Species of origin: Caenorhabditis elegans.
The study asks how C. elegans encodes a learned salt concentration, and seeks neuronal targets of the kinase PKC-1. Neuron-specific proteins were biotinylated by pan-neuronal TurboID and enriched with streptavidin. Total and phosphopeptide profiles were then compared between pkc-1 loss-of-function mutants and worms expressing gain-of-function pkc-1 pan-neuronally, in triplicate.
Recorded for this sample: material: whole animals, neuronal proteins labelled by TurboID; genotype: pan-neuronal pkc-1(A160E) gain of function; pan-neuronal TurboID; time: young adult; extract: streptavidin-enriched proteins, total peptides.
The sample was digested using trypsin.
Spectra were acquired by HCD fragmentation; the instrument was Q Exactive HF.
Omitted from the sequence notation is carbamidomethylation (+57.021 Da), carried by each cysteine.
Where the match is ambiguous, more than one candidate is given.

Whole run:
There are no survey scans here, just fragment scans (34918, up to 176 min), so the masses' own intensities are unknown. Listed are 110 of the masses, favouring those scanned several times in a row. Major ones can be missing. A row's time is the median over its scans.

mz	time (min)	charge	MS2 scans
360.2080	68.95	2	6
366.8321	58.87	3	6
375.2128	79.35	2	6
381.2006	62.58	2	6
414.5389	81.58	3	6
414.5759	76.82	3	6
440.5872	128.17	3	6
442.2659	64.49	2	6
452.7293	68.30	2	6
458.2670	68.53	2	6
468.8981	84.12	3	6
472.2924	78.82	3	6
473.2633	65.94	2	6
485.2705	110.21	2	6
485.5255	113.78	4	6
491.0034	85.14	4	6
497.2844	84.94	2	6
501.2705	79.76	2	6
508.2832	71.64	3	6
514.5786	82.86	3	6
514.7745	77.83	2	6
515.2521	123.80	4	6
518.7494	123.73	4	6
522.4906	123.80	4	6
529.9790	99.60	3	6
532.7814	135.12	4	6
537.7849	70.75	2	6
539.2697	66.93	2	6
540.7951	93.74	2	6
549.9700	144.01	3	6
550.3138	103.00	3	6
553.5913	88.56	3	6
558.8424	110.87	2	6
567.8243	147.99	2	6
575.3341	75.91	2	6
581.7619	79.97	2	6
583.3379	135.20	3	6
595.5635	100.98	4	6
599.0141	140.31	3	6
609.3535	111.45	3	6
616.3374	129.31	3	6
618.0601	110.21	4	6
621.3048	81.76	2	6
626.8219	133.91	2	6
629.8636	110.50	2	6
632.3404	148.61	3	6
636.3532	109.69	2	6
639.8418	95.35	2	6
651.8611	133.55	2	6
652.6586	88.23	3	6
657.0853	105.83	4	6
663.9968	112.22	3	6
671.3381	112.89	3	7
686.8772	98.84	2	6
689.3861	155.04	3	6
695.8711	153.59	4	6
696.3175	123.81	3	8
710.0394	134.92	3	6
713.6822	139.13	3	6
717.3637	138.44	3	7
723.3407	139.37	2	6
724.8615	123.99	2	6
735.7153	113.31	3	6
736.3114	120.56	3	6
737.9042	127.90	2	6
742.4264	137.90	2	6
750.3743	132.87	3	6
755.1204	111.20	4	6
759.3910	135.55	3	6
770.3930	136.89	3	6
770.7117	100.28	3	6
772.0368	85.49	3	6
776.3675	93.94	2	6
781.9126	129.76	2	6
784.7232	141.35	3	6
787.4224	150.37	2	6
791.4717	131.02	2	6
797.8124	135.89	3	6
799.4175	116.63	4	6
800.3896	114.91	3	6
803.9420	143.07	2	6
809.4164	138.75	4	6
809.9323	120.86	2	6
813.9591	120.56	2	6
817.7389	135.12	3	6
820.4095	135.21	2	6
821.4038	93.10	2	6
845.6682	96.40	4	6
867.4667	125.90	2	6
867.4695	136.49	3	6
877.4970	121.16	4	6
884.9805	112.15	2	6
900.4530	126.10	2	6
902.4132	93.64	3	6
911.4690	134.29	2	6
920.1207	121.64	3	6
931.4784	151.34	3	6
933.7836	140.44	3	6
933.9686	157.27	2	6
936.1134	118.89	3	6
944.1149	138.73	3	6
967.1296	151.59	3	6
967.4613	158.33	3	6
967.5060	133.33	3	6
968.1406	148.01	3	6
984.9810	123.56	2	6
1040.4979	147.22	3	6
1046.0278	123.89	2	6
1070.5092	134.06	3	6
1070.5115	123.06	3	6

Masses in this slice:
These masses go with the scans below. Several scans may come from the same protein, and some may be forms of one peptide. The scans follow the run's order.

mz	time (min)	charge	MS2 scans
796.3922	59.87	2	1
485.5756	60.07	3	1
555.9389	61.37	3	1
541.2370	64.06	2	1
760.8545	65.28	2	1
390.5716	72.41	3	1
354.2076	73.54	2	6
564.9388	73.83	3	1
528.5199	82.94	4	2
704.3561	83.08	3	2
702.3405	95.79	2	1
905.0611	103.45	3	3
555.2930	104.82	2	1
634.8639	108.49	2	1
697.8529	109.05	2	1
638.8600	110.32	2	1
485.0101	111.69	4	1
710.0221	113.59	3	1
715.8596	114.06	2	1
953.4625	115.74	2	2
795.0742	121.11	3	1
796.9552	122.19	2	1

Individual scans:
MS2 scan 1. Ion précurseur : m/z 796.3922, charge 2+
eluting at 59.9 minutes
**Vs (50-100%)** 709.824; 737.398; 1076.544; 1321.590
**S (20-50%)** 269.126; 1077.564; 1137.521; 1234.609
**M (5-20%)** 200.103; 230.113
Possible sequences:
#1 AQSAASPGGQPPSPSPR [very likely]
Protein: cGMP-dependent protein kinase egl-4 (egl-4, O76360)
Peaks accounted for: {"b2": 200.103, "internal SAA": 230.113, "b3-H2O": 269.126, "y7": 737.398, "y11": 1076.544, "y13": 1234.609}

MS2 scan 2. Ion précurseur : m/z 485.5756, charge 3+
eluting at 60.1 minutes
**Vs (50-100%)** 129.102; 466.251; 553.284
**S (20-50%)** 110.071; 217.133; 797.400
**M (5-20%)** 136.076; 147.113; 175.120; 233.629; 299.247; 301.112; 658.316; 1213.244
Possible sequences:
#1 NKNETAPFSPGHR [very likely]
Protein: Caprin-1_dimer domain-containing protein (CELE_T23C6.4, O02040)
Peaks accounted for: {"imm(H)": 110.071, "y1": 175.120, "y4++": 233.629, "y4": 466.251, "y5": 553.284, "b6": 658.316, "y7": 797.400}

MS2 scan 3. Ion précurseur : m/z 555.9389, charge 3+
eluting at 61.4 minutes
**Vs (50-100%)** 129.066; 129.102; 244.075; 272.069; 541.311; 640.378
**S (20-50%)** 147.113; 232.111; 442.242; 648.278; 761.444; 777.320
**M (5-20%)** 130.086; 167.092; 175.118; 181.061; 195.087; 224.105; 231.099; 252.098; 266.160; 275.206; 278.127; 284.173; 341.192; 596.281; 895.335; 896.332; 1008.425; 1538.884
Possible sequences:
#1 ECATGHQELVVTGHK [very likely]
Protein: Lethal giant larvae homologue 2 domain-containing protein (tom-1, A0A0K3ATN9)
Peaks accounted for: {"y1-H2O": 129.102, "y1-NH3": 130.086, "y1": 147.113, "internal GH-CO": 167.092, "internal GH": 195.087, "y2-H2O": 266.160, "b2-H2O": 272.069, "y2": 284.173, "y3": 341.192, "y4": 442.242, "y5": 541.311, "y6": 640.378, "b8-H2O": 895.335, "b8-NH3": 896.332, "b9-H2O": 1008.425}

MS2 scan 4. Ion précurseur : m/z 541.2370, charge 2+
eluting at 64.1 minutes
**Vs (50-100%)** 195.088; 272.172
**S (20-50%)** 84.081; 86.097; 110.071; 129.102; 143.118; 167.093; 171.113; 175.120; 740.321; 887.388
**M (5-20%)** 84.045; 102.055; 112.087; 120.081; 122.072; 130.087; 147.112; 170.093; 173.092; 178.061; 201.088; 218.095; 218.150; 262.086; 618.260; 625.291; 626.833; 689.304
Possible sequences:
#1 GHFDDYTAR [very likely]
Protein: cGMP-dependent protein kinase egl-4 (egl-4, O76360)
Peaks accounted for: {"imm(H)": 110.071, "imm(R-NH3)": 112.087, "imm(F)": 120.081, "a2": 167.093, "y1": 175.120, "b2": 195.088, "y5": 625.291, "y6": 740.321, "y7": 887.388}

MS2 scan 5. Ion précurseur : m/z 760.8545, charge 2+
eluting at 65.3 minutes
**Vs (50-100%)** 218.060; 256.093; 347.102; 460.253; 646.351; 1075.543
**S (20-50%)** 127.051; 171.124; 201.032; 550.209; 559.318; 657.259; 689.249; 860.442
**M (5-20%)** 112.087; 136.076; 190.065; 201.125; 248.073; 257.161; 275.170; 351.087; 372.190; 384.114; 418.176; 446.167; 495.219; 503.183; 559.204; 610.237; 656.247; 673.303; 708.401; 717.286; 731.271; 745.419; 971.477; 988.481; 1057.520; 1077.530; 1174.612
Possible sequences:
#1 GCEVSQDVSVGQQK [near certain]
Protein: Protein unc-112 (unc-112, Q18685)
Peaks accounted for: {"a2": 190.065, "b2": 218.060, "y2-H2O": 257.161, "y2": 275.170, "b3": 347.102, "internal SVGQ": 372.190, "a4": 418.176, "b4": 446.167, "y4": 460.253, "y5": 559.318, "y6": 646.351, "y7": 745.419, "y8": 860.442, "y9-NH3": 971.477, "y10-H2O": 1057.520, "y10": 1075.543, "y11": 1174.612}

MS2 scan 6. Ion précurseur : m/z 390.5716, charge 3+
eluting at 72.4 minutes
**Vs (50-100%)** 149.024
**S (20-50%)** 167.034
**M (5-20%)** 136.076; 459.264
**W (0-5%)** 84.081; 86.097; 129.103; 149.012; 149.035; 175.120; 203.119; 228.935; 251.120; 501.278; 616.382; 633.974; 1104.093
Possible sequences:
#1 KAELVAVAVNR [toss-up]
Protein: Protein unc-112 (unc-112, Q18685), if the peptide is right
Peaks accounted for: {"imm(K-NH3)": 84.081, "imm(L/I)": 86.097, "y1": 175.120, "y4": 459.264}

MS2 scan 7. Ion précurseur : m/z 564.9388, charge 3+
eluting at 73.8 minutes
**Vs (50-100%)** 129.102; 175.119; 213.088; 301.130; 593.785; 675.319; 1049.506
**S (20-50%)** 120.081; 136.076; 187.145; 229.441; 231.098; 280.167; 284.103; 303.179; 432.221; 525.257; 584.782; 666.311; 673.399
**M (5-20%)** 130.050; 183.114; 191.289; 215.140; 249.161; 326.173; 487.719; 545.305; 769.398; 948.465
Possible sequences:
#1 [+42.0106]-STLYHTCDKIEQR [near certain]
Protein: Probable oligoribonuclease (C08B6.8, Q17819)
Peaks accounted for: {"b1": 130.050, "imm(Y)": 136.076, "y1": 175.119, "internal TL-CO": 187.145, "b2-H2O": 213.088, "internal TL": 215.140, "b2": 231.098, "internal YH": 301.130, "y2": 303.179, "b3-H2O": 326.173, "y3": 432.221, "y8++": 525.257, "y4": 545.305, "y9-H2O++": 584.782, "y9++": 593.785, "y10-H2O++": 666.311, "y5": 673.399, "y10++": 675.319, "y7": 948.465, "y8": 1049.506}

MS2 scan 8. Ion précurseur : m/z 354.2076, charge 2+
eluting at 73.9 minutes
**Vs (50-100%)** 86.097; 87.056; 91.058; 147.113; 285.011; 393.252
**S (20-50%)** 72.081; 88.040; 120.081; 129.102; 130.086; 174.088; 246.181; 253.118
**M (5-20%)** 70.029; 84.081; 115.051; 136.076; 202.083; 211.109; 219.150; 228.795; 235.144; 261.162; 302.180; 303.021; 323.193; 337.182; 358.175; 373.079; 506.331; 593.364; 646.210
Possible sequences: unassigned

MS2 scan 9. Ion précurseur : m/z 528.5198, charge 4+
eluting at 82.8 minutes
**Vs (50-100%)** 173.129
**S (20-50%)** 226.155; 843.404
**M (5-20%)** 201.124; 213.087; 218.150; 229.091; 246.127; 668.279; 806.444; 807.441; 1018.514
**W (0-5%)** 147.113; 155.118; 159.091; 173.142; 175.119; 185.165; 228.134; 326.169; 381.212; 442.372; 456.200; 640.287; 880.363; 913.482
Possible sequences:
#1 TVPKPDFGGGHPDPNLTYAK [very likely]
Protein: phosphoglucomutase (alpha-D-glucose-1,6-bisphosphate-dependent) (pgm-1, Q21742)
Peaks accounted for: {"y1": 147.113, "a2": 173.129, "b2": 201.124, "internal PD": 213.087, "y2": 218.150, "internal PK": 226.155, "internal NL": 228.134, "y3": 381.212, "y7": 806.444, "y7 13C": 807.441, "y16++": 843.404, "y9": 1018.514}

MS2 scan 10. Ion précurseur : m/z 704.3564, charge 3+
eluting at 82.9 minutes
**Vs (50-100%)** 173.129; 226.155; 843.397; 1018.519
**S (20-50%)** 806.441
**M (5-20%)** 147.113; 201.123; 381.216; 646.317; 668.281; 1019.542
Same neutral mass as scan 9, in a different charge state and at about the same time. Shared peaks include that scan's b2, y1, y3, y7, y9 and y16++.
Possible sequences:
#1 TVPKPDFGGGHPDPNLTYAK [very likely]
Protein: phosphoglucomutase (alpha-D-glucose-1,6-bisphosphate-dependent) (pgm-1, Q21742)
Peaks accounted for: {"y1": 147.113, "a2": 173.129, "b2": 201.123, "internal PK": 226.155, "y3": 381.216, "y7": 806.441, "y16++": 843.397, "y9": 1018.519}

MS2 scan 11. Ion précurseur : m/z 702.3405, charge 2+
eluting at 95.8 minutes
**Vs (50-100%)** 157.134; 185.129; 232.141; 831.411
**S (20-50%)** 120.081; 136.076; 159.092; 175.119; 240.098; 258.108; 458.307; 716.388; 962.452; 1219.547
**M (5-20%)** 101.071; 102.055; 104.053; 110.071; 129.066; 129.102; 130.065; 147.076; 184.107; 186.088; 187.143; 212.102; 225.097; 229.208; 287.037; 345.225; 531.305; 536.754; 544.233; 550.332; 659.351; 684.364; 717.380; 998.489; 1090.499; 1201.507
Possible sequences:
#1 AIEQMN[+0.9840]GQWLGR [near certain]
Protein: Cytotoxic granule-associated RNA binding protein tiar-1 (tiar-1, Q95QV8)
Peaks accounted for: {"imm(Q)": 101.071, "imm(E)": 102.055, "imm(M)": 104.053, "a2": 157.134, "imm(W)": 159.092, "y1": 175.119, "b2": 185.129, "internal GQ": 186.088, "y2": 232.141, "internal EQ-H2O": 240.098, "internal EQ": 258.108, "y3": 345.225, "y4": 531.305, "y6": 716.388, "y7": 831.411, "y8": 962.452, "y10": 1219.547}

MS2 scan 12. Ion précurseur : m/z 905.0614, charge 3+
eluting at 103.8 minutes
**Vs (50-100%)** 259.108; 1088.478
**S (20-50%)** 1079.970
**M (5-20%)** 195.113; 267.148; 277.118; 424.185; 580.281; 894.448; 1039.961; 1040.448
Possible sequences:
#1 [+42.0106]-SFFNPPANSNHGYNDDVNTGYNAR [very likely]
Protein: Cytotoxic granule-associated RNA binding protein tiar-1 (tiar-1, Q95QV8)
Peaks accounted for: {"internal PP": 195.113, "b2-H2O": 259.108, "b2": 277.118, "b3": 424.185, "y5": 580.281, "y8": 894.448, "y19++": 1039.961, "y20-NH3++": 1079.970, "y20++": 1088.478}

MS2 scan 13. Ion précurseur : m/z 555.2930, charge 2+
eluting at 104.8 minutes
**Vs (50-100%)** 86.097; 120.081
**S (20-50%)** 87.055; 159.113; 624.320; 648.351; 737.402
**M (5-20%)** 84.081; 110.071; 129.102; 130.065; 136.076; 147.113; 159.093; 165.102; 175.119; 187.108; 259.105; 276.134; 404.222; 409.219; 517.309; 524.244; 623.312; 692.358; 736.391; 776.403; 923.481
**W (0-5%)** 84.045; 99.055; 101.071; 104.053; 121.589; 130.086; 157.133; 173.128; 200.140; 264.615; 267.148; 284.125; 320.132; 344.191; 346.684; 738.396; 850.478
Possible sequences:
#1 SVFQMITQR [near certain]
Protein: cGMP-dependent protein kinase egl-4 (egl-4, O76360)
Peaks accounted for: {"imm(Q-NH3)": 84.045, "imm(L/I)": 86.097, "imm(Q)": 101.071, "imm(M)": 104.053, "imm(F)": 120.081, "a2": 159.113, "y1": 175.119, "b2": 187.108, "internal FQ": 276.134, "y3": 404.222, "y4": 517.309, "y5": 648.351, "y6": 776.403, "y7": 923.481}

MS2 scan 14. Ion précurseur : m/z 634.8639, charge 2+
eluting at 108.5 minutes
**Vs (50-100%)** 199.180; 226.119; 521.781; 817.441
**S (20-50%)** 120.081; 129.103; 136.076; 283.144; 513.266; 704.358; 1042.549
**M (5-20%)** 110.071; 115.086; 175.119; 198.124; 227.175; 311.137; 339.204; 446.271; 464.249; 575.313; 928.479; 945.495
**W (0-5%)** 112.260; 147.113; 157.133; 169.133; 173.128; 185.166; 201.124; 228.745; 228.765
Possible sequences:
#1 LIPQLEEAISR [near certain]
Protein: cGMP-dependent protein kinase egl-4 (egl-4, O76360)
Peaks accounted for: {"internal IS-CO": 173.128, "y1": 175.119, "internal PQ-CO": 198.124, "a2": 199.180, "internal IS": 201.124, "internal PQ": 226.119, "b2": 227.175, "internal IPQ": 339.204, "y4": 446.271, "y8-H2O++": 464.249, "y9-NH3++": 513.266, "y9++": 521.781, "y5": 575.313, "y6": 704.358, "y7": 817.441, "y8-NH3": 928.479, "y8": 945.495, "y9": 1042.549}

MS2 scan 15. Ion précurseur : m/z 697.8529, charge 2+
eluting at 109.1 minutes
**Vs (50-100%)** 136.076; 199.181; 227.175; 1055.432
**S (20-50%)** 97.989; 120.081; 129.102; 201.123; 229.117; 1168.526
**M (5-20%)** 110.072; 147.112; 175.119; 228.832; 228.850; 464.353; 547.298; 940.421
Possible sequences:
#1 ILIDDYDLVCR [near certain]
Protein: Mortality factor related protein 1 (mrg-1, A7DTF0)
Peaks accounted for: {"imm(Y)": 136.076, "y1": 175.119, "a2": 199.181, "internal ID-CO": 201.123, "b2": 227.175, "internal ID": 229.117, "y4": 547.298, "y7": 940.421, "y8": 1055.432, "y9": 1168.526}

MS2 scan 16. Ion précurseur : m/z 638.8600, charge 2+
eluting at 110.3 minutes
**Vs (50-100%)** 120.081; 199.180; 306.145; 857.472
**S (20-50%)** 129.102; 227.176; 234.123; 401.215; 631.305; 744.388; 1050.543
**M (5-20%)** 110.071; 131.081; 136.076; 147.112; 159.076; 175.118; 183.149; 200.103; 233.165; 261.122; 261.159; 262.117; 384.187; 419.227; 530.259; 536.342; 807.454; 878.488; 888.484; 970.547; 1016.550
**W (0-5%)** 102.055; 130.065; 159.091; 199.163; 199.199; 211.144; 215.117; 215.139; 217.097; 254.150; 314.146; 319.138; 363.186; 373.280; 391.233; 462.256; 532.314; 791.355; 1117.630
Possible sequences:
#1 IIGDAGVDYLLK [very likely]
Protein: Lethal giant larvae homologue 2 domain-containing protein (tom-1, A0A0K3ATN9)
Peaks accounted for: {"y1-H2O": 129.102, "imm(Y)": 136.076, "y1": 147.112, "a2": 199.180, "b2": 227.176, "y3": 373.280, "y4": 536.342, "y7": 807.454, "y8": 878.488, "y10": 1050.543}
Likely co-fragmented peptide: SAFILLTEPER (2+, m/z 638.35): b2 159.076, y1 175.118, b3 306.145, y3 401.215, b4 419.227, y4 530.259, b5 532.314, y5 631.305, y6 744.388, y7 857.472, y8 970.547

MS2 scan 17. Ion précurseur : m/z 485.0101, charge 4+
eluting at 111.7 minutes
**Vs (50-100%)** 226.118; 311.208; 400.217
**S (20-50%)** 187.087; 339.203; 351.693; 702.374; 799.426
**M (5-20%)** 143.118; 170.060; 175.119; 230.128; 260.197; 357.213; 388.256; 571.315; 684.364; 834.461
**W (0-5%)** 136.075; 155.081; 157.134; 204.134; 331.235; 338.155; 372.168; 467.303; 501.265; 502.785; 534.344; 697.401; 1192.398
Possible sequences:
#1 AWQALPEHGIHYFIVR [very likely]
Protein: Protein unc-112 (unc-112, Q18685)
Peaks accounted for: {"imm(Y)": 136.075, "y1": 175.119, "a2": 230.128, "y8++": 502.785, "y4": 534.344, "y9++": 571.315, "y11++": 684.364, "y5": 697.401, "y6": 834.461}

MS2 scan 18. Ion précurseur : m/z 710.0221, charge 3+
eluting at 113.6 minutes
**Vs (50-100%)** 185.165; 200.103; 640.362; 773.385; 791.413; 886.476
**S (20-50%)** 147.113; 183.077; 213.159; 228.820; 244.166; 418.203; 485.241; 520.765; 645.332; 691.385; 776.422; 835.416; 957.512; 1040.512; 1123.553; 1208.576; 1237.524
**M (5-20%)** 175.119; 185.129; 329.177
Possible sequences:
#1 AQAGGVSAGQAAAMALQNLNER [very likely]
Protein: Lethal giant larvae homologue 2 domain-containing protein (tom-1, A0A0K3ATN9)
Peaks accounted for: {"y1": 175.119, "b2-NH3": 183.077, "b2": 200.103, "y3": 418.203, "y5": 645.332, "y6": 773.385, "y7": 886.476, "y8": 957.512, "b13": 1040.512}

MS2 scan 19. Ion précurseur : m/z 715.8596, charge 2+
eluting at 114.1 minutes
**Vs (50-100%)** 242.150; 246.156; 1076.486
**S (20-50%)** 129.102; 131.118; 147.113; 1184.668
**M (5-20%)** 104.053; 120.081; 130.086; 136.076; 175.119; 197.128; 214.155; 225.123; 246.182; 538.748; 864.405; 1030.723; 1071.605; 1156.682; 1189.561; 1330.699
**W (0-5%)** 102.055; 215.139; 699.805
Possible sequences:
#1 IQLPDMQMIDAR [very likely]
Protein: Protein unc-112 (unc-112, Q18685)
Peaks accounted for: {"imm(M)": 104.053, "y1": 175.119, "a2": 214.155, "b2-NH3": 225.123, "b2": 242.150, "y2": 246.156, "y9++": 538.748, "y7": 864.405, "y9": 1076.486, "y10": 1189.561}

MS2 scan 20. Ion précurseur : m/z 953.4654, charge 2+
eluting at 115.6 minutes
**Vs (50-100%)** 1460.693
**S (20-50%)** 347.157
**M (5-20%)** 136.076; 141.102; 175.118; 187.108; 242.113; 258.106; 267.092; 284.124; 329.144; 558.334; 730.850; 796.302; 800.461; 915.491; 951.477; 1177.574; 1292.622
Possible sequences:
#1 VSSTAPADFDDLEAQLAR [very likely]
Protein: Charged multivesicular body protein 2b (C01A2.4, O02208)
Peaks accounted for: {"y1": 175.118, "b2": 187.108, "internal PAD": 284.124, "internal EAQ": 329.144, "internal SSTA": 347.157, "y5": 558.334, "y13++": 730.850, "y7": 800.461, "y8": 915.491, "y10": 1177.574, "y11": 1292.622, "y13": 1460.693}

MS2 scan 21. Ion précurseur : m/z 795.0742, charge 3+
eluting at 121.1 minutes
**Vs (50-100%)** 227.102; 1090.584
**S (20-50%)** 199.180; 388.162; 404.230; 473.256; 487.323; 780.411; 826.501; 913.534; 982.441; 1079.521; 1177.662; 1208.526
Possible sequences:
#1 KTWTFCGTPEYVSPEIILNK [very likely]
Protein: cGMP-dependent protein kinase egl-4 (egl-4, O76360)
Peaks accounted for: {"y4": 487.323, "y14++": 780.411, "y7": 826.501, "y8": 913.534, "b8": 982.441, "b10": 1208.526}

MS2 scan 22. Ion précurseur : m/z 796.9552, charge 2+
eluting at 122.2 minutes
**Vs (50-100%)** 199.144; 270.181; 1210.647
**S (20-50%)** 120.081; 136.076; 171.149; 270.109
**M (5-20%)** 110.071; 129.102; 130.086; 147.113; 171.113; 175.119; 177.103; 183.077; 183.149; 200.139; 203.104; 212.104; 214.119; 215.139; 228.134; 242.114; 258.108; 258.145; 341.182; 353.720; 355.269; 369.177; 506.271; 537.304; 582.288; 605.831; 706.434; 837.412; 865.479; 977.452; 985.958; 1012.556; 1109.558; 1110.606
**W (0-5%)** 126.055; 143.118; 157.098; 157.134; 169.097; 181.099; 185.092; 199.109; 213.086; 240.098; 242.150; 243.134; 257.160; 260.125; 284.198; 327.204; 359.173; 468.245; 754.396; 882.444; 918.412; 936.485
Possible sequences:
#1 VVALPTFSQLYVQK [near certain]
Protein: Lethal giant larvae homologue 2 domain-containing protein (tom-1, A0A0K3ATN9)
Peaks accounted for: {"imm(F)": 120.081, "y1-H2O": 129.102, "y1-NH3": 130.086, "imm(Y)": 136.076, "internal VA-CO": 143.118, "y1": 147.113, "internal VA": 171.113, "a2": 171.149, "internal PT-H2O": 181.099, "internal PT": 199.109, "b2": 199.144, "internal VQ-CO": 200.139, "internal VQ": 228.134, "internal QL": 242.150, "y2-H2O": 257.160, "y2-NH3": 258.145, "b3": 270.181, "internal VAL": 284.198, "y4": 537.304, "y10++": 605.831, "y7": 865.479, "y8": 1012.556, "y10": 1210.647}

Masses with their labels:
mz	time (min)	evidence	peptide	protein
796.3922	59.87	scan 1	AQSAASPGGQPPSPSPR	egl-4
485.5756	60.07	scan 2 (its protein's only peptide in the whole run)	NKNETAPFSPGHR	Caprin-1_dimer domain-containing protein (O02040) (rests on one peptide)
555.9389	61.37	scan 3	ECATGHQELVVTGHK	tom-1
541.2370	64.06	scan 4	GHFDDYTAR	egl-4
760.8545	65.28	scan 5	GCEVSQDVSVGQQK	unc-112
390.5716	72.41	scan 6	KAELVAVAVNR (uncertain)	unc-112, if the peptide is right
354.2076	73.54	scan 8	unknown	-
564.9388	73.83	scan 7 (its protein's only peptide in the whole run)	[+42.0106]-STLYHTCDKIEQR	C08B6.8 (rests on one peptide)
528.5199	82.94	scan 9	TVPKPDFGGGHPDPNLTYAK	pgm-1
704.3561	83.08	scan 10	TVPKPDFGGGHPDPNLTYAK	pgm-1
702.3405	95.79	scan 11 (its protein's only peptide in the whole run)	AIEQMN[+0.9840]GQWLGR	tiar-1 (rests on one peptide)
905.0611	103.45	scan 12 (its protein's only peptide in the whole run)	[+42.0106]-SFFNPPANSNHGYNDDVNTGYNAR	tiar-1 (rests on one peptide)
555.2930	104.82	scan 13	SVFQMITQR	egl-4
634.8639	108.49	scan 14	LIPQLEEAISR	egl-4
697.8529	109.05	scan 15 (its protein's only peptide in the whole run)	ILIDDYDLVCR	mrg-1 (rests on one peptide)
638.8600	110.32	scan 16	IIGDAGVDYLLK	tom-1
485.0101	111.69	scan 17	AWQALPEHGIHYFIVR	unc-112
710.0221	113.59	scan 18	AQAGGVSAGQAAAMALQNLNER	tom-1
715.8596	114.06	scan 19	IQLPDMQMIDAR	unc-112
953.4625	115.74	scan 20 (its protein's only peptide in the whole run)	VSSTAPADFDDLEAQLAR	C01A2.4 (rests on one peptide)
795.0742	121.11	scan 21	KTWTFCGTPEYVSPEIILNK	egl-4
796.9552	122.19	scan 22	VVALPTFSQLYVQK	tom-1

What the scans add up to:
- Scans 1, 4, 13, 14 and 21: 5 peptides of cGMP-dependent protein kinase egl-4 (egl-4, O76360). These scans cover residues 68-78, 122-138, 293-301, 563-571 and 623-642 of its 780 residues.
- Scans 3, 16, 18 and 22: 4 peptides of Lethal giant larvae homologue 2 domain-containing protein (tom-1, A0A0K3ATN9). These scans cover residues 72-83, 423-437, 1014-1027 and 1194-1215 of its 1255 residues.
- Scans 5, 17 and 19: 3 peptides of Protein unc-112 (unc-112, Q18685). These scans cover residues 98-109, 456-469 and 602-617 of its 720 residues. Scan 6 may belong here too.
- Scans 11 and 12: 2 peptides of Cytotoxic granule-associated RNA binding protein tiar-1 (tiar-1, Q95QV8). These scans cover residues 2-25 and 192-203 of its 408 residues.